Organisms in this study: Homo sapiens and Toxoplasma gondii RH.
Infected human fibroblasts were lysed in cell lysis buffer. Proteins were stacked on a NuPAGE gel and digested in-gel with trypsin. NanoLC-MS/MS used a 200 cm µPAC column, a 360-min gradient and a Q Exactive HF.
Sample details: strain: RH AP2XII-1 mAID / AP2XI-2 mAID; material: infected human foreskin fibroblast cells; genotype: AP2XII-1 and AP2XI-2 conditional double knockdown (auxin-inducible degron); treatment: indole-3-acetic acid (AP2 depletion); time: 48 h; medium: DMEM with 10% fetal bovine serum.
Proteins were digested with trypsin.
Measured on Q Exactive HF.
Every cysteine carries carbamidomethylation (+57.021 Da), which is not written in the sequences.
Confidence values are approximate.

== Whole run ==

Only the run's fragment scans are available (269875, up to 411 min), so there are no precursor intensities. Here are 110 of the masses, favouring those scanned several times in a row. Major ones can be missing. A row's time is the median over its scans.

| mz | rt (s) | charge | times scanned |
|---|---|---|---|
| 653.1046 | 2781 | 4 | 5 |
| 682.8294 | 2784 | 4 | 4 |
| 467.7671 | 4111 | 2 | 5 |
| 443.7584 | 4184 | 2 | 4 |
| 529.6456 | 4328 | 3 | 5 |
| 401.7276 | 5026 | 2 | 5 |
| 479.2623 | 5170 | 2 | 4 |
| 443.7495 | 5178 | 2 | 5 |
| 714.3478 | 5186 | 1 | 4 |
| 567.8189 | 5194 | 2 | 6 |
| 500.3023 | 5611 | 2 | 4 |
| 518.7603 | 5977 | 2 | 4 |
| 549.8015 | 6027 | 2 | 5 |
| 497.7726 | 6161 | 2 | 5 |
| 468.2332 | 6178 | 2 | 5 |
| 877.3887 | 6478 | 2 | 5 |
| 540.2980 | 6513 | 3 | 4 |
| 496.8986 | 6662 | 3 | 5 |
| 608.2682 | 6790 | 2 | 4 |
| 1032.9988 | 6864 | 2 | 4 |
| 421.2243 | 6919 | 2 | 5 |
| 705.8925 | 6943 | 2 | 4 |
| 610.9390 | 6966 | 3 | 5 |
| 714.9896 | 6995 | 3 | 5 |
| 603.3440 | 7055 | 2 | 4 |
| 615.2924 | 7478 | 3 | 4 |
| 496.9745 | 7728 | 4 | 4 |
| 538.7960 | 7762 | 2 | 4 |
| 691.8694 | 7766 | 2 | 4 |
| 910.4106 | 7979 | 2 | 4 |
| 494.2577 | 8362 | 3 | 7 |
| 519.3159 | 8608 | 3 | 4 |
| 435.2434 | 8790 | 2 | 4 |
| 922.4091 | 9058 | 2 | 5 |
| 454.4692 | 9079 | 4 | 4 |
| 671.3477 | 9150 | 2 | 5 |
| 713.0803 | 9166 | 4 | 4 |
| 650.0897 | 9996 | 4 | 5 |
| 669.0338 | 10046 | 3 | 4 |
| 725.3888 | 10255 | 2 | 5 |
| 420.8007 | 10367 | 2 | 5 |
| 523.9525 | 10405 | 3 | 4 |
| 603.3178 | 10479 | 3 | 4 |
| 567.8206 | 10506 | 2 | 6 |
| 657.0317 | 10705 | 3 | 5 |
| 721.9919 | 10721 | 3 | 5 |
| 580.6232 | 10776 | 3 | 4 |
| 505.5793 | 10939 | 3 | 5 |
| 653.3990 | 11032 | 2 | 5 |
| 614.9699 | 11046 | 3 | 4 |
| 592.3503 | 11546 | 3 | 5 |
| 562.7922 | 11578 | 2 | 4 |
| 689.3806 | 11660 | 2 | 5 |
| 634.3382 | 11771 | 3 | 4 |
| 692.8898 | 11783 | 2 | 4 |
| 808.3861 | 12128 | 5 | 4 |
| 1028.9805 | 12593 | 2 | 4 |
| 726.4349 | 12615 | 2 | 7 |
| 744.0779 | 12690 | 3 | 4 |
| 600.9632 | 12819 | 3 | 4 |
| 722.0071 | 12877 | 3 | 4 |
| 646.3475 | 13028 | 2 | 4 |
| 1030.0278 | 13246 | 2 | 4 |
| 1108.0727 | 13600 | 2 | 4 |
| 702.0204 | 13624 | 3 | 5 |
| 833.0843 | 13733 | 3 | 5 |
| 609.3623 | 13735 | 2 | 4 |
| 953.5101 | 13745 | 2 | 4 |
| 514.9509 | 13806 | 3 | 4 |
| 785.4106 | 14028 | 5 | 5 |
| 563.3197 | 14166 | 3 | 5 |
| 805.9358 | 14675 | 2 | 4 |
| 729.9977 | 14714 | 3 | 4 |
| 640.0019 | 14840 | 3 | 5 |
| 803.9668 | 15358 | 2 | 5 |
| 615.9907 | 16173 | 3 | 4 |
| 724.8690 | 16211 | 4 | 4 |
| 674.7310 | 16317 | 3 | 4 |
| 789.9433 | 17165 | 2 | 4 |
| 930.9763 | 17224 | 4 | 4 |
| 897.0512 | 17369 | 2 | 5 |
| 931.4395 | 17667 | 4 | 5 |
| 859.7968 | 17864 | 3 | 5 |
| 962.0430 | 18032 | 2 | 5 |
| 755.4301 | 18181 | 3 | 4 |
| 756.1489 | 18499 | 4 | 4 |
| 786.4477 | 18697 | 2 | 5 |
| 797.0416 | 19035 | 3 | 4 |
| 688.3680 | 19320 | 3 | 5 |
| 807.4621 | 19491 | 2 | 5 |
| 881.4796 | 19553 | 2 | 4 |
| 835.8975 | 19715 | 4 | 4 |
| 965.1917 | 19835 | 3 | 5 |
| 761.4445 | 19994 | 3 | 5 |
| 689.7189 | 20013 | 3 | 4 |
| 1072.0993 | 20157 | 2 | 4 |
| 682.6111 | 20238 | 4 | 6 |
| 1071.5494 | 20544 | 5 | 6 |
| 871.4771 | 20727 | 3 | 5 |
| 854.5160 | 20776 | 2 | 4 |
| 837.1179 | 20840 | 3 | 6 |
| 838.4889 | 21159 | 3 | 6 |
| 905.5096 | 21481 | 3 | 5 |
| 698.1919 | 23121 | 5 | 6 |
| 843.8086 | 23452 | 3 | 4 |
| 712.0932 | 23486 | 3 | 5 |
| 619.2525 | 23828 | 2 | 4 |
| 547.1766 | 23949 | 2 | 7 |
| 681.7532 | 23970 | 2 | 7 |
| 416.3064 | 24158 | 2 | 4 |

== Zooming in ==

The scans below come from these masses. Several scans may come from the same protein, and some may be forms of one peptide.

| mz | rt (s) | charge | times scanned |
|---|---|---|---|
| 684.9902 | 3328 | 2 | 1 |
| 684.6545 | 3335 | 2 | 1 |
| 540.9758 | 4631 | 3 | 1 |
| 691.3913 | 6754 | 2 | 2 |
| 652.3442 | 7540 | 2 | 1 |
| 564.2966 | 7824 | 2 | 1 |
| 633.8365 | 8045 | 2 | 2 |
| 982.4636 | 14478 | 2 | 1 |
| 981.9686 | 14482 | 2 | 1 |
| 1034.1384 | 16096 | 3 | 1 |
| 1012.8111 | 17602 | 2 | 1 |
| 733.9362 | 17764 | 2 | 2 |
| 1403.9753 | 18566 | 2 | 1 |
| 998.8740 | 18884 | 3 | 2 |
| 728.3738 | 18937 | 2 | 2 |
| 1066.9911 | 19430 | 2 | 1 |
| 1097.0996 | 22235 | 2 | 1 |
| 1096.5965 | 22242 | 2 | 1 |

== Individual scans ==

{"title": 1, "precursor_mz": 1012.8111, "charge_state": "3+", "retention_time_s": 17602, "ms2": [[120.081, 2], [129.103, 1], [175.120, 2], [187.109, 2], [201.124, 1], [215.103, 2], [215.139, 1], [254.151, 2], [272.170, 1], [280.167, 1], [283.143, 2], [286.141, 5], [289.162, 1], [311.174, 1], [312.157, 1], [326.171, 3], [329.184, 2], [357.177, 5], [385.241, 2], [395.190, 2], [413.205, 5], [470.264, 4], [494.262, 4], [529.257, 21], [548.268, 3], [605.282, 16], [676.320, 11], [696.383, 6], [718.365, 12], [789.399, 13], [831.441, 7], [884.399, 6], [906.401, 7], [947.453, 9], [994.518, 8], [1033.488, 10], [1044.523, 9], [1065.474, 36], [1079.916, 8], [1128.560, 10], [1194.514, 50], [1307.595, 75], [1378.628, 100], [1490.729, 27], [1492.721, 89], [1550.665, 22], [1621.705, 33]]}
Proposed sequence: DVAALTDGMSDILLASNSDNSDLLGQMNR
Certainty: 0.90
Fragment matches:
175.120: y1
187.109: a2
215.103: b2
286.141: b3
289.162: y2
329.184: a4
357.177: b4
470.264: b5
548.268: y4
605.282: y5
718.365: y6
831.441: y7
1550.665: y14
1621.705: y15

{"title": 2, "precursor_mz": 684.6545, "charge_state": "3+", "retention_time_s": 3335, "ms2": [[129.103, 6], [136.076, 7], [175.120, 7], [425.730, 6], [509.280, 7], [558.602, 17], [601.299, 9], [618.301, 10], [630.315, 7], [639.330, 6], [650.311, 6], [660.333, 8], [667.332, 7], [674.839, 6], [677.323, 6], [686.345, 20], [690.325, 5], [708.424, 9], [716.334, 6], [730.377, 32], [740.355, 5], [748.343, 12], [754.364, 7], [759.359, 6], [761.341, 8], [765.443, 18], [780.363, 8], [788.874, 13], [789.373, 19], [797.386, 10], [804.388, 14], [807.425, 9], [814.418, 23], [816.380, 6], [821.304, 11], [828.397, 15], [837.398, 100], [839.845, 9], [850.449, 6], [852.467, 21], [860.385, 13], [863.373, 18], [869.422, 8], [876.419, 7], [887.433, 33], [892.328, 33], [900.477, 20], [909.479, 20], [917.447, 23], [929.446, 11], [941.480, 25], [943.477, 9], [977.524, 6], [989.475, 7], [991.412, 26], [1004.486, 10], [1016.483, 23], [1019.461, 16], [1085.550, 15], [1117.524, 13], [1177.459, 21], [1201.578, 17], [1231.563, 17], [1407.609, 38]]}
Proposed sequence: YGGTPPTFNTSDQSSHSLR
Certainty: 0.99
Fragment matches:
136.076: immonium Y
175.120: y1
740.355: y13(2+)
780.363: y14-NH3(2+)
788.874: y14(2+)
789.373: y14(2+) iso1
797.386: y7-NH3
814.418: y7
828.397: y15-H2O(2+)
837.398: y15(2+)
929.446: y8
1016.483: y9
1019.461: b10-NH3
1117.524: y10
1231.563: y11

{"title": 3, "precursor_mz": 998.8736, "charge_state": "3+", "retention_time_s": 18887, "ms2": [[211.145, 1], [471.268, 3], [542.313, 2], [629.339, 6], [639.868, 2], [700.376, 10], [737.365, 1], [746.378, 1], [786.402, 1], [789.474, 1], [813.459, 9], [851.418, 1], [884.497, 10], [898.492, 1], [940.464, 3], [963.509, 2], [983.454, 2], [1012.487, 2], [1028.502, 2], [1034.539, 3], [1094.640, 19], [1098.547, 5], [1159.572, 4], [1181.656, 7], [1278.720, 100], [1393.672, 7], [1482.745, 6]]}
Proposed sequence: LKEEPTQDAFSFPLLPSPLALASAPAQR
Certainty: 0.90
Fragment matches:
211.145: internal-PL
471.268: y4
542.313: y5
629.339: y6
639.868: y13(2+)
700.376: y7
813.459: y8
884.497: y9
1012.487: b9
1094.640: y11
1159.572: b10
1181.656: y12
1278.720: y13
1393.672: b12

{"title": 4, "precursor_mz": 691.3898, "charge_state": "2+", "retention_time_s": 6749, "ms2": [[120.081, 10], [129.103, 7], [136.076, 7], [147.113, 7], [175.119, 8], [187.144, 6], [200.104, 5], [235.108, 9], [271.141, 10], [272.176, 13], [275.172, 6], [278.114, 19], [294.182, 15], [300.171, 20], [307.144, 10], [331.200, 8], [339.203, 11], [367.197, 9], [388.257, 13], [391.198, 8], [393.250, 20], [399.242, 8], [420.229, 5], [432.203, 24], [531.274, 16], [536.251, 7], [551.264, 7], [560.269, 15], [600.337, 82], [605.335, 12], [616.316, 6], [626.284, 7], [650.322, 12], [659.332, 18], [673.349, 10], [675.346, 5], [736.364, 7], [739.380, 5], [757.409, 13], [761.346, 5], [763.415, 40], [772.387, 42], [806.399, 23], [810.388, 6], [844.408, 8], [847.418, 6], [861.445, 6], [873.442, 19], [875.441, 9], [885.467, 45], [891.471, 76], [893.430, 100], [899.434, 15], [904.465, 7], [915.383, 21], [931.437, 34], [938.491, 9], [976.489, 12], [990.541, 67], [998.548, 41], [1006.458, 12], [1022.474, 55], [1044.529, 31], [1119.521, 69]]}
Proposed sequence: QAAILIGDPDLGAK
Certainty: 0.99
Fragment matches:
129.103: y1-H2O
147.113: y1
200.104: b2
271.141: b3
275.172: y3
367.197: b4-NH3
388.257: y4
600.337: y6
772.387: y8
885.467: y9
998.548: y10

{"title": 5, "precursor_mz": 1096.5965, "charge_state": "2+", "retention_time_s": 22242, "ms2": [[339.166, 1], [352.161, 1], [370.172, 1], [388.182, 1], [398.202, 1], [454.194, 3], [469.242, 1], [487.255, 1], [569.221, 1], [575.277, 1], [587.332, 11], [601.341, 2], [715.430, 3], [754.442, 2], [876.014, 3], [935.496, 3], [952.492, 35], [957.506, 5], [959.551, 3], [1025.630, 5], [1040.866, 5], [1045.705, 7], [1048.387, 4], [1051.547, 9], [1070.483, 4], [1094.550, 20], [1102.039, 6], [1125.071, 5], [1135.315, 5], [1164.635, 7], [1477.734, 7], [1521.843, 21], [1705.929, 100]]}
Proposed sequence: SAVSAAPSPFLLVPAFDSFLR
Certainty: 0.90
Fragment matches:
398.202: b5-H2O
469.242: b6-H2O
487.255: b6
952.492: y8
1051.547: y9
1164.635: y10
1521.843: y13
1705.929: y15

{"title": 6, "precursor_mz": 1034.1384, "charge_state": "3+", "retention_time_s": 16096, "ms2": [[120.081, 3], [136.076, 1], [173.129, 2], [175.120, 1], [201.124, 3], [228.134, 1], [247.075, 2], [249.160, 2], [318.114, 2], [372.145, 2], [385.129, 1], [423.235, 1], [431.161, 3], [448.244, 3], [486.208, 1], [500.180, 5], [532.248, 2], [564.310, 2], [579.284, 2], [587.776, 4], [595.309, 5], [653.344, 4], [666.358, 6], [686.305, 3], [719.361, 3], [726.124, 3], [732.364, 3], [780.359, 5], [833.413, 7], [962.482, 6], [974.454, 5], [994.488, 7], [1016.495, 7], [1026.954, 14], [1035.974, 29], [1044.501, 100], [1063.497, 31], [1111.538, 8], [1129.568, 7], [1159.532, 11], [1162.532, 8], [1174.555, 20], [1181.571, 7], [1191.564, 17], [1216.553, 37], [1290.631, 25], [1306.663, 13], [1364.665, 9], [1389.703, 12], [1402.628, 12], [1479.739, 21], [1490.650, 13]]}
Proposed sequence: SLFPSMDGPDLCDFEVVQTETHFTEAK
Certainty: 0.90
Fragment matches:
120.081: immonium F
173.129: a2
201.124: b2
431.161: internal-PSMD
448.244: y4
532.248: y9(2+)
587.776: y10-NH3(2+)
595.309: y5
732.364: y6
833.413: y7
1063.497: y9
1174.555: y10-NH3
1191.564: y10
1290.631: y11
1389.703: y12
Probable co-eluting peptide: YLSNTSWGDPMYSIMFR (2+), giving y1 175.120, y5 653.344, y8 1044.501, y9 1159.532, y10 1216.553, y11 1402.628

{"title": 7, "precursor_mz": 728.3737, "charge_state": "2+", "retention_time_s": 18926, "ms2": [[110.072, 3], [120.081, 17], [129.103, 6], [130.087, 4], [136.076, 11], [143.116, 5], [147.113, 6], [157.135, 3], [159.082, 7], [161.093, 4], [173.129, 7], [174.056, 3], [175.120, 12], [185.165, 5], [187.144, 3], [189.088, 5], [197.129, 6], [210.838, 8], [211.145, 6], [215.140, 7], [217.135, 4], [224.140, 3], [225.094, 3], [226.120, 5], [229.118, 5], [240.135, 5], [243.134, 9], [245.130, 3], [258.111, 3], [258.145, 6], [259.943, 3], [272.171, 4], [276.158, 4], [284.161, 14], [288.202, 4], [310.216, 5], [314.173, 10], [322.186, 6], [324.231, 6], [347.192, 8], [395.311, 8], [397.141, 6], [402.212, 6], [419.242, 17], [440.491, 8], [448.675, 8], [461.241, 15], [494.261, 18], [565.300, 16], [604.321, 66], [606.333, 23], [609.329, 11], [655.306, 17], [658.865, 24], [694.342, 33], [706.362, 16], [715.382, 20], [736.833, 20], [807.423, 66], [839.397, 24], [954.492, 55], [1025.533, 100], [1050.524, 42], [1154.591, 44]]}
Proposed sequence: TSLEAFLEAFAEK
Certainty: 0.99
Fragment matches:
120.081: immonium F
129.103: y1-H2O
130.087: y1-NH3
147.113: y1
161.093: a2
189.088: b2
215.140: internal-LE-CO
243.134: internal-LE
258.145: y2-H2O
276.158: y2
284.161: b3-H2O
314.173: internal-LEA
347.192: y3
461.241: internal-LEAF
494.261: y4
565.300: y5
694.342: y6
807.423: y7
954.492: y8
1025.533: y9
1154.591: y10

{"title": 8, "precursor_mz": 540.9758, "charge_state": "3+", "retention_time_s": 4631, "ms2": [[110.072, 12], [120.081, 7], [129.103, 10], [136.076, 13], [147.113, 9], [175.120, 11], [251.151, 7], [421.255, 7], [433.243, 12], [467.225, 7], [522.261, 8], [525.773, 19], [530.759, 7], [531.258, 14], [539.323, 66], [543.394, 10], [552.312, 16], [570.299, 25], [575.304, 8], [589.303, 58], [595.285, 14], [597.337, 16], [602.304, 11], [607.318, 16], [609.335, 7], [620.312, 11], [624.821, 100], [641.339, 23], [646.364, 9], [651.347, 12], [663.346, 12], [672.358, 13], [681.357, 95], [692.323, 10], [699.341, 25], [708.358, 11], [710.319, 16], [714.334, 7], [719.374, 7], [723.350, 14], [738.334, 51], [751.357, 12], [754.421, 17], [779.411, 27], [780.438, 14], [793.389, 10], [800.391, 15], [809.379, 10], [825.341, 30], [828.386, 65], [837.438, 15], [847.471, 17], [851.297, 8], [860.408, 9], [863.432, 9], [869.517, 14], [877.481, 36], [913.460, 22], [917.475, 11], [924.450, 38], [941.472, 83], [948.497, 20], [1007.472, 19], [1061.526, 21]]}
Proposed sequence: VRDQAEELHVAILK
Certainty: 0.99
Fragment matches:
110.072: immonium H
129.103: y1-H2O
147.113: y1
251.151: internal-LH
421.255: internal-LHVA
530.759: b9-H2O(2+)
531.258: b9-NH3(2+)
570.299: b5
589.303: b10(2+)
624.821: b11(2+)
672.358: b12-H2O(2+)
681.357: b12(2+)
699.341: b6
800.391: a7
828.386: b7
924.450: b8-NH3
941.472: b8

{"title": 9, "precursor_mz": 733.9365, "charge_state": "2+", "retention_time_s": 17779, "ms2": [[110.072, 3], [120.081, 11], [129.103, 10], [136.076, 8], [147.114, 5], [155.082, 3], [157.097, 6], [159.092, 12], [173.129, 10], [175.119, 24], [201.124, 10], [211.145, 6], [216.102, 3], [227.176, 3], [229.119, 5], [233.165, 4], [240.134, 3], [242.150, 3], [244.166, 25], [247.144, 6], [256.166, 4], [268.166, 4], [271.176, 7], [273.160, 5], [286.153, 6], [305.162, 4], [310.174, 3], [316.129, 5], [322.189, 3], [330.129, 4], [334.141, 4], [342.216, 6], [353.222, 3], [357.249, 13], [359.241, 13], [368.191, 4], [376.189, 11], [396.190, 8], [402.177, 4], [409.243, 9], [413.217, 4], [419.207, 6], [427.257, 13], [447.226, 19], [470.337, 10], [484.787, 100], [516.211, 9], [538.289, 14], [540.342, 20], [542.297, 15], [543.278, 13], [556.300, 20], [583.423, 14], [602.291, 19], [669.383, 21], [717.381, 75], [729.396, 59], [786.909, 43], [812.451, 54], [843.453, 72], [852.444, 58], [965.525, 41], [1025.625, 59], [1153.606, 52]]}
Proposed sequence: GVVWEEAIILLPK
Certainty: 0.90
Fragment matches:
129.103: a2
147.114: y1
157.097: b2
159.092: immonium W
244.166: y2
256.166: b3
357.249: y3
470.337: y4
583.423: y5
1025.625: y9

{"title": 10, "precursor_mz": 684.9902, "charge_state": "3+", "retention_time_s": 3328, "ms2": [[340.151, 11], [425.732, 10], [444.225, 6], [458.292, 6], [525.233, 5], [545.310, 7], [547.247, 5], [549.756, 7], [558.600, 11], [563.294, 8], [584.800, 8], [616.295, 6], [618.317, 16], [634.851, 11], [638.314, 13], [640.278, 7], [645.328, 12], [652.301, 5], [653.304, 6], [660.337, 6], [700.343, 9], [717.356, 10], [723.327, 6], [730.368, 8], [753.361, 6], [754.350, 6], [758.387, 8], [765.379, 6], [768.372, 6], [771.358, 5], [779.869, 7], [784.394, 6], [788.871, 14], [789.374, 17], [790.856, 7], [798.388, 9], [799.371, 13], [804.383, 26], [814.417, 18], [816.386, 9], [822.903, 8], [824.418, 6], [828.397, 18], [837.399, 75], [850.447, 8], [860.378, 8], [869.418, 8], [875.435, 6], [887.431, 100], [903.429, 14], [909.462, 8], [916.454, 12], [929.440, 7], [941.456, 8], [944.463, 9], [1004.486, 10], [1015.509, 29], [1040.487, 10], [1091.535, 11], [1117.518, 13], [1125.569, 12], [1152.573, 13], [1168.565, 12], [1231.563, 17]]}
Proposed sequence: YGGTPPTFNTSDQSSHSLR via the M+1 peak
Certainty: 0.90
Fragment matches:
616.295: y11(2+)
779.869: y14-H2O(2+)
788.871: y14(2+)
789.374: y14(2+) iso1
814.417: y7
828.397: y15-H2O(2+)
837.399: y15(2+)
929.440: y8
1117.518: y10
1231.563: y11

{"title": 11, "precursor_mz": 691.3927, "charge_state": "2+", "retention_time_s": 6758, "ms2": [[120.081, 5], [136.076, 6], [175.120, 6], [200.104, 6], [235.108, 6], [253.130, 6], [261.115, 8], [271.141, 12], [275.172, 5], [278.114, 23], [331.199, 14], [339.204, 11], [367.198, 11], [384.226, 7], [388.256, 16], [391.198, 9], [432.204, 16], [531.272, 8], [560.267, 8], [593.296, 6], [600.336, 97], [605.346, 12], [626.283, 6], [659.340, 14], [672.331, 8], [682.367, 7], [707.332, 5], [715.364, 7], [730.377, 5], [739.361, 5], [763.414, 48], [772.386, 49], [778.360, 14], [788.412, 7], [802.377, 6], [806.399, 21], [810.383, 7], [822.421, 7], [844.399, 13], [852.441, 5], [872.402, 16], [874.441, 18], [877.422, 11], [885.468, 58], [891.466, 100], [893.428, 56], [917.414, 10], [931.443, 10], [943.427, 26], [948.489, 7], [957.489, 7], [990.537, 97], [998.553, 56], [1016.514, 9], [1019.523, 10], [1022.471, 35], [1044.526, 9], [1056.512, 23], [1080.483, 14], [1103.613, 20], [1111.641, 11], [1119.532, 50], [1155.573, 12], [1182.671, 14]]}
Same precursor as scan 4 and at about the same time. Shared peaks include scan 4's b2, b3, y3, y4, y6, y8, y9 and y10.
Proposed sequence: QAAILIGDPDLGAK
Certainty: 0.99
Fragment matches:
200.104: b2
253.130: b3-H2O
271.141: b3
275.172: y3
367.198: b4-NH3
384.226: b4
388.256: y4
600.336: y6
715.364: y7
772.386: y8
885.468: y9
998.553: y10
1111.641: y11
1182.671: y12

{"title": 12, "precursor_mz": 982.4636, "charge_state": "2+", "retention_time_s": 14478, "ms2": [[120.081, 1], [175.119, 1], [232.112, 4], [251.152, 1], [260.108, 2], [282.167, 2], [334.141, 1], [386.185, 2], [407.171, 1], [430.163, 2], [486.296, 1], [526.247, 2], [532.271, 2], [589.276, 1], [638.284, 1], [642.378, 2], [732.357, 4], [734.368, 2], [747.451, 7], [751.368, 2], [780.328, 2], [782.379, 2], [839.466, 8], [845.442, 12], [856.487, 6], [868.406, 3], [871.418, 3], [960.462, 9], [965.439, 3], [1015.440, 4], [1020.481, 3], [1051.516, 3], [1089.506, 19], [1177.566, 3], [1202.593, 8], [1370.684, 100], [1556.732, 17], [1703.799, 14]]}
Proposed sequence: CVFGEPAIEDLAELEDR via the M+1 peak
Certainty: 0.99
Fragment matches:
120.081: immonium F
175.119: y1
232.112: a2
260.108: b2
334.141: internal-FGE
407.171: b3
532.271: y4
732.357: y6
845.442: y7
960.462: y8
1089.506: y9
1202.593: y10
1370.684: y12
1556.732: y14
1703.799: y15

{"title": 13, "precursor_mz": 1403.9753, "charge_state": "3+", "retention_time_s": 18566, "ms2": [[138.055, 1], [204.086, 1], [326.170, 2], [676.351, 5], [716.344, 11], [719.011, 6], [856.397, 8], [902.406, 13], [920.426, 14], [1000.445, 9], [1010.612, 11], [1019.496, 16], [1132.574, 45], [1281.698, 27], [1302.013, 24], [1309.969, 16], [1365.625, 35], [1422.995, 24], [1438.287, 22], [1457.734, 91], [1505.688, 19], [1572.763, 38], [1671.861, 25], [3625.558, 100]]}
Proposed sequence: KDEETLGETGECGVGDAQAGEGFAEVDPEVLVEDLDEATK via the M+1 peak
Certainty: 0.60
Alternatives: anything else, probability 0.40
Fragment matches:
326.170: internal-PEV
676.351: y6
716.344: b6
902.406: b8
920.426: y8
1019.496: y9
1132.574: y10
1457.734: y13
1572.763: y14

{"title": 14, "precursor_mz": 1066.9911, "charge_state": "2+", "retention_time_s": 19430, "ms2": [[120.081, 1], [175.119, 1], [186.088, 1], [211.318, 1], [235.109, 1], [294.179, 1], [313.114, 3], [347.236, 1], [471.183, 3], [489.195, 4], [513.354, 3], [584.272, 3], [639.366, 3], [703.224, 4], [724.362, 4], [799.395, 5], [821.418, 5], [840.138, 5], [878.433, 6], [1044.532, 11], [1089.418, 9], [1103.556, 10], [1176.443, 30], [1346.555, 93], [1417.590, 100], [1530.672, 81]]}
Proposed sequence: LSVSESSHTESDSSPPMTVR
Certainty: 0.30
Alternatives: QGAPGQHSGFEYSRSGNPTR, probability 0.05; anything else, probability 0.65
More than one sequence is compatible with the scan.
Fragment matches, taking the likeliest candidate:
175.119: y1
1346.555: b13
1530.672: b15

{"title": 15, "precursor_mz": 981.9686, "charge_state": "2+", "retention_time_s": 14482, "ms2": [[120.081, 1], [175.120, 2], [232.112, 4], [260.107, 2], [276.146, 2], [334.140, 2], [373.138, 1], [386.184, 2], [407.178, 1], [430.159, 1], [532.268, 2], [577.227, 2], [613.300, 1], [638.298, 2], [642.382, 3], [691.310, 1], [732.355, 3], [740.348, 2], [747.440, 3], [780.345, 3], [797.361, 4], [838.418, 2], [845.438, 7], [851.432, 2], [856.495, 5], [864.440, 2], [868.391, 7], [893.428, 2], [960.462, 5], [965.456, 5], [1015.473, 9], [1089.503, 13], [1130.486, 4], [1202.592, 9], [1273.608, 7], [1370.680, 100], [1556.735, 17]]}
Proposed sequence: CVFGEPAIEDLAELEDR
Certainty: 0.90
Fragment matches:
120.081: immonium F
175.120: y1
232.112: a2
260.107: b2
334.140: internal-FGE
407.178: b3
532.268: y4
732.355: y6
845.438: y7
893.428: y16-NH3(2+)
960.462: y8
1089.503: y9
1202.592: y10
1273.608: y11
1370.680: y12
1556.735: y14

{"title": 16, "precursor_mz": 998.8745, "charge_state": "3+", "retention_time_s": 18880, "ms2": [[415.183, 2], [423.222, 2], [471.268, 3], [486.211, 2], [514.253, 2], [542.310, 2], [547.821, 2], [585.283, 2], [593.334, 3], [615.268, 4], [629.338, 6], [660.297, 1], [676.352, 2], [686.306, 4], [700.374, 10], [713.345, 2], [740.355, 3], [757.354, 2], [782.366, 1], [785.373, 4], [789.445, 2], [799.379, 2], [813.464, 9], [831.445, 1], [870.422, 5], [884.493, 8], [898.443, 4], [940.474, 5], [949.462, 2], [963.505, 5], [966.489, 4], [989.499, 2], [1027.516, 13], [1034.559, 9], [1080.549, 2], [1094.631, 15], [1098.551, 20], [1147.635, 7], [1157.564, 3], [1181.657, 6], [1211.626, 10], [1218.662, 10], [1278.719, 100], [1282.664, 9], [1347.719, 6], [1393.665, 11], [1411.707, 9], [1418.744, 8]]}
Same precursor as scan 3 and at about the same time. Shared peaks include that scan's y5, y6, y7, y8, y9, y11, y12 and y13.
Proposed sequence: LKEEPTQDAFSFPLLPSPLALASAPAQR
Certainty: 0.90
Fragment matches:
471.268: y4
542.310: y5
547.821: y11(2+)
629.338: y6
660.297: internal-PTQDAF
700.374: y7
813.464: y8
884.493: y9
1094.631: y11
1181.657: y12
1278.719: y13
1393.665: b12

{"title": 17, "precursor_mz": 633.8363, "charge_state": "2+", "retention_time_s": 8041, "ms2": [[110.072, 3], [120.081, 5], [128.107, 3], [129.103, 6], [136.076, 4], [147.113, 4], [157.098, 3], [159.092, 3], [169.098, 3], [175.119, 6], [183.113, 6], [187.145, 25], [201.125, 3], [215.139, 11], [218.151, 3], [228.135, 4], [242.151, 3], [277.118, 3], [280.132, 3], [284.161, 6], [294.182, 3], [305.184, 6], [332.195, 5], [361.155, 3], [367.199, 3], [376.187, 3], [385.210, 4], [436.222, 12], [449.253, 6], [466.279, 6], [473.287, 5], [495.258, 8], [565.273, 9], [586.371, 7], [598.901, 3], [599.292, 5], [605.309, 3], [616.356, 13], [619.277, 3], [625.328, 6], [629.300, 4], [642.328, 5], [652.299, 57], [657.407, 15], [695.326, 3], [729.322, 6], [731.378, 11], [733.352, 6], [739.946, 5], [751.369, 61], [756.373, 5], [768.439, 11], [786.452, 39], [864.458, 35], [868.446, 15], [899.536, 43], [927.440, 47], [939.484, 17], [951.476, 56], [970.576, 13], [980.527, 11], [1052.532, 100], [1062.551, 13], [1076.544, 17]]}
Proposed sequence: TLTSLVSEMSAK
Certainty: 0.99
Fragment matches:
129.103: y1-H2O
147.113: y1
187.145: a2
201.125: y2-NH3
215.139: b2
218.151: y2
305.184: y3
376.187: y7(2+)
385.210: b4-H2O
436.222: y4
565.273: y5
625.328: parent-NH3(2+)
652.299: y6
733.352: y7-H2O
751.369: y7
864.458: y8
951.476: y9
1052.532: y10
Probable co-eluting peptide: EAPALEALALNR (2+), giving y1 175.119, y4 473.287, y5 586.371, y6 657.407, y7 786.452, y8 899.536, y9 970.576

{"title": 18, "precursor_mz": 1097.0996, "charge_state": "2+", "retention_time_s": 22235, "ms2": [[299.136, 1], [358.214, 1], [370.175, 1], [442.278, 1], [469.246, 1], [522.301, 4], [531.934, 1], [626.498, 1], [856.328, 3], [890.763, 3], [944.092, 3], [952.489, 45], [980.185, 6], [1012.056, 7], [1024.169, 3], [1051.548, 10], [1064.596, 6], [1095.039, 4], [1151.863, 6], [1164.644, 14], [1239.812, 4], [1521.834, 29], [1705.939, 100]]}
Proposed sequence: SAVSAAPSPFLLVPAFDSFLR via the M+1 peak
Certainty: 0.90
Fragment matches:
358.214: internal-PFL
469.246: b6-H2O
522.301: y4
952.489: y8
1051.548: y9
1164.644: y10
1521.834: y13
1705.939: y15

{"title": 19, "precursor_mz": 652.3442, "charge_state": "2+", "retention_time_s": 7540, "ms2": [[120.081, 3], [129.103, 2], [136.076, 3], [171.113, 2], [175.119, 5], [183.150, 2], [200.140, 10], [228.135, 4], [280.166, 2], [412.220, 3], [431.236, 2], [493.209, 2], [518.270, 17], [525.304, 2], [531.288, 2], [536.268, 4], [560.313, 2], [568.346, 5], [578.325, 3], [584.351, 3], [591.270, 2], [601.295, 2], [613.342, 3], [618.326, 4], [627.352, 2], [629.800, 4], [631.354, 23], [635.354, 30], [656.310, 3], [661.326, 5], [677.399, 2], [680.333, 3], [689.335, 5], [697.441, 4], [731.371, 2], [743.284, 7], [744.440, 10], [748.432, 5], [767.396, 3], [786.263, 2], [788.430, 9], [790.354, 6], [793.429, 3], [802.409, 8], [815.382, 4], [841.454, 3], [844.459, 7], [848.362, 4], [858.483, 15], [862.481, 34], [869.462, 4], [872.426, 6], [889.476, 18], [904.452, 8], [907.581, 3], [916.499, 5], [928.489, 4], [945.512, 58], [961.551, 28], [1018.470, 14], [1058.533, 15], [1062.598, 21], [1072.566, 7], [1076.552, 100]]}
Proposed sequence: NIMSNLISGQAR
Certainty: 0.99
Fragment matches:
175.119: y1
200.140: a2
228.135: b2
431.236: y4
518.270: y5
613.342: y6-H2O
631.354: y6
656.310: b6-NH3
744.440: y7
841.454: y8-NH3
858.483: y8
928.489: y9-NH3
945.512: y9
1058.533: b10
1076.552: y10
Probable co-eluting peptide: AAPTVNLPSLYR (2+), giving y5 635.354, y6 748.432, y7 862.481, y8 961.551, y9 1062.598

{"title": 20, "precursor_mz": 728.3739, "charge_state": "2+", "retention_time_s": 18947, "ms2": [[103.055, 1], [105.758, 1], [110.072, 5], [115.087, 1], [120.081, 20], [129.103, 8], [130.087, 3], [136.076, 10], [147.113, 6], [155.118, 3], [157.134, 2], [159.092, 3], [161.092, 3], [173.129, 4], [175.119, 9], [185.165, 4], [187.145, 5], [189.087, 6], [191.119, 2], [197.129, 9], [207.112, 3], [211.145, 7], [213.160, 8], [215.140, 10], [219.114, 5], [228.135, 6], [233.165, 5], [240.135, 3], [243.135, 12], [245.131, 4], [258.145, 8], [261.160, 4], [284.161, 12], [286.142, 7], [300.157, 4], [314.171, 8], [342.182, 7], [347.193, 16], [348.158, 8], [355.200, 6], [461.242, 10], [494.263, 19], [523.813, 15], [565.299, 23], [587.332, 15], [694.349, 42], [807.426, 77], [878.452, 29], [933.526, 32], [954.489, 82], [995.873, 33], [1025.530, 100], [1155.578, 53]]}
The same precursor as scan 7 and at about the same time. Shared peaks include that scan's y1, y3, y4, y5, y6, y7, y8 and y9.
Proposed sequence: TSLEAFLEAFAEK
Certainty: 0.99
Fragment matches:
120.081: immonium F
129.103: y1-H2O
130.087: y1-NH3
147.113: y1
161.092: a2
189.087: b2
191.119: internal-AF-CO
215.140: internal-LE-CO
219.114: internal-AF
233.165: internal-FL-CO
243.135: internal-LE
258.145: y2-H2O
261.160: internal-FL
284.161: b3-H2O
314.171: internal-LEA
347.193: y3
348.158: internal-EAF
461.242: internal-LEAF
494.263: y4
565.299: y5
694.349: y6
807.426: y7
954.489: y8
1025.530: y9

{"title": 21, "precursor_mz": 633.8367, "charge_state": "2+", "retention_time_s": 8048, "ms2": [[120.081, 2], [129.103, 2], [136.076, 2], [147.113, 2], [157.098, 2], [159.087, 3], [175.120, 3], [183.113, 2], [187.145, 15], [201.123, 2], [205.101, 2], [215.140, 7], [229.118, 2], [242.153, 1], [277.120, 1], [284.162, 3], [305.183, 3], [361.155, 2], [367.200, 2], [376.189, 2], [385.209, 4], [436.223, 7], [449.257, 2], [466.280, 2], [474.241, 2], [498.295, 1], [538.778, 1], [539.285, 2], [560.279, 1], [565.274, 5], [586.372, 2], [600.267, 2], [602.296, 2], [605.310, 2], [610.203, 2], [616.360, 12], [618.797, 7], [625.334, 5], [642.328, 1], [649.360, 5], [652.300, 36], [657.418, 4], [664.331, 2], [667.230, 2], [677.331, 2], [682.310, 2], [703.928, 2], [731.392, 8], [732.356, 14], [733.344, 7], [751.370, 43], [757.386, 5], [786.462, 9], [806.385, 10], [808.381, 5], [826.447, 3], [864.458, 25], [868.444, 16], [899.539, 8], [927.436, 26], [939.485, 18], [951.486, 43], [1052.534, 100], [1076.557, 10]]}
The same precursor as scan 17 and at about the same time. Recurring here: that scan's y4, y5, y6, y7, y7(2+), y8, y9 and y10.
Proposed sequence: TLTSLVSEMSAK
Certainty: 0.99
Fragment matches:
129.103: y1-H2O
147.113: y1
187.145: a2
201.123: y2-NH3
215.140: b2
305.183: y3
376.189: y7(2+)
385.209: b4-H2O
436.223: y4
498.295: b5-H2O
565.274: y5
652.300: y6
751.370: y7
864.458: y8
951.486: y9
1052.534: y10

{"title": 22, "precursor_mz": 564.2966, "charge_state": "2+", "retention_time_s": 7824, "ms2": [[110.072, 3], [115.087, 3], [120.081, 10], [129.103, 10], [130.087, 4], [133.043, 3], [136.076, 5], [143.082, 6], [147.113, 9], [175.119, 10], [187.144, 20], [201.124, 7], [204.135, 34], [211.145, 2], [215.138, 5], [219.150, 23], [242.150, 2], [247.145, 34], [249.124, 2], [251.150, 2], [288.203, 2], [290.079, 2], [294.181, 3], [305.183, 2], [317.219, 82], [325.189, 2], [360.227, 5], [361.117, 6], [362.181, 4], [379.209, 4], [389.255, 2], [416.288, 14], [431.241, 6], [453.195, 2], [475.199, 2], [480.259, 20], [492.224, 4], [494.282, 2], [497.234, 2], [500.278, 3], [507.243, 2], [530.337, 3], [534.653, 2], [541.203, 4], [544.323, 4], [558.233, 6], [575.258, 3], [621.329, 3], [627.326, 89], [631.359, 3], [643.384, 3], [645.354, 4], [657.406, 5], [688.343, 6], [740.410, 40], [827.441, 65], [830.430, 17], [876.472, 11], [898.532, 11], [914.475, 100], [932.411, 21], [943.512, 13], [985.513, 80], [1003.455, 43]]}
Proposed sequence: AAASSIFTFGR
Certainty: 0.99
Fragment matches:
115.087: a2
120.081: immonium F
143.082: b2
175.119: y1
201.124: internal-SI
249.124: internal-FT
362.181: y3-NH3
379.209: y3
480.259: y4
627.326: y5
740.410: y6
827.441: y7
914.475: y8
985.513: y9

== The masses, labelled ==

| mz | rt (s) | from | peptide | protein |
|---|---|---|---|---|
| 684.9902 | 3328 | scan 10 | YGGTPPTFNTSDQSSHSLR via the M+1 peak | Uncharacterized protein (A0A7J6K0L2) |
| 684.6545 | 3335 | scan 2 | YGGTPPTFNTSDQSSHSLR | Uncharacterized protein (A0A7J6K0L2) |
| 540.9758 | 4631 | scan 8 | VRDQAEELHVAILK | DEAD/DEAH box helicase domain-containing protein (V5B493) |
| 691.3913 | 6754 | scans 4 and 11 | QAAILIGDPDLGAK | DEAD/DEAH box helicase domain-containing protein (V5B493) |
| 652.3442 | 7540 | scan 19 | NIMSNLISGQAR | Uncharacterized protein (A0A7J6K0L2) |
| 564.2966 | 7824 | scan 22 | AAASSIFTFGR | DEAD/DEAH box helicase domain-containing protein (V5B493) |
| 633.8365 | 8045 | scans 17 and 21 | TLTSLVSEMSAK | Uncharacterized protein (A0A7J6K0L2) |
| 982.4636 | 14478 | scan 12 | CVFGEPAIEDLAELEDR via the M+1 peak | DEAD/DEAH box helicase domain-containing protein (V5B493) |
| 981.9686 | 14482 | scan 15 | CVFGEPAIEDLAELEDR | DEAD/DEAH box helicase domain-containing protein (V5B493) |
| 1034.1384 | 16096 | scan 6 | SLFPSMDGPDLCDFEVVQTETHFTEAK | Uncharacterized protein (A0A7J6K0L2) |
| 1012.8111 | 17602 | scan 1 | DVAALTDGMSDILLASNSDNSDLLGQMNR | Uncharacterized protein (A0A7J6K0L2) |
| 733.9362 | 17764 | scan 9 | GVVWEEAIILLPK | DEAD/DEAH box helicase domain-containing protein (V5B493) |
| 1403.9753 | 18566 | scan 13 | KDEETLGETGECGVGDAQAGEGFAEVDPEVLVEDLDEATK via the M+1 peak (uncertain) | DEAD/DEAH box helicase domain-containing protein (V5B493), if the peptide is right |
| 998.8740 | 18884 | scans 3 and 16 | LKEEPTQDAFSFPLLPSPLALASAPAQR | DEAD/DEAH box helicase domain-containing protein (V5B493) |
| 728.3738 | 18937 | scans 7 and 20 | TSLEAFLEAFAEK | Uncharacterized protein (V4YQ12) |
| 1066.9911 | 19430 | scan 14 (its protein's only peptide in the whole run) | LSVSESSHTESDSSPPMTVR (only a guess) | MAST2, if the peptide is right (rests on one peptide) |
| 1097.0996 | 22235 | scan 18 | SAVSAAPSPFLLVPAFDSFLR via the M+1 peak | Uncharacterized protein (V4YQ12) |
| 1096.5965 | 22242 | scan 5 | SAVSAAPSPFLLVPAFDSFLR | Uncharacterized protein (V4YQ12) |

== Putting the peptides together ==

- Scans 1, 2, 6, 10, 17, 19 and 21: 5 peptides of Uncharacterized protein (TGRH88_042450, A0A7J6K0L2, Toxoplasma gondii). These scans cover residues 367-393, 448-466, 536-564, 582-593 and 734-745 of its 765 residues.
- Scans 3, 4, 8, 9, 11, 12, 15, 16 and 22: 6 peptides of DEAD/DEAH box helicase domain-containing protein (TGVEG_285660, V5B493, Toxoplasma gondii). These scans cover residues 191-218, 723-735, 1112-1128, 1145-1155, 1495-1508 and 1573-1586 of its 1607 residues. Scan 13 may belong here too.
- Scans 5, 7, 18 and 20: 2 peptides of Uncharacterized protein (TGVEG_253350, V4YQ12, Toxoplasma gondii). These scans cover residues 705-738 of its 811 residues.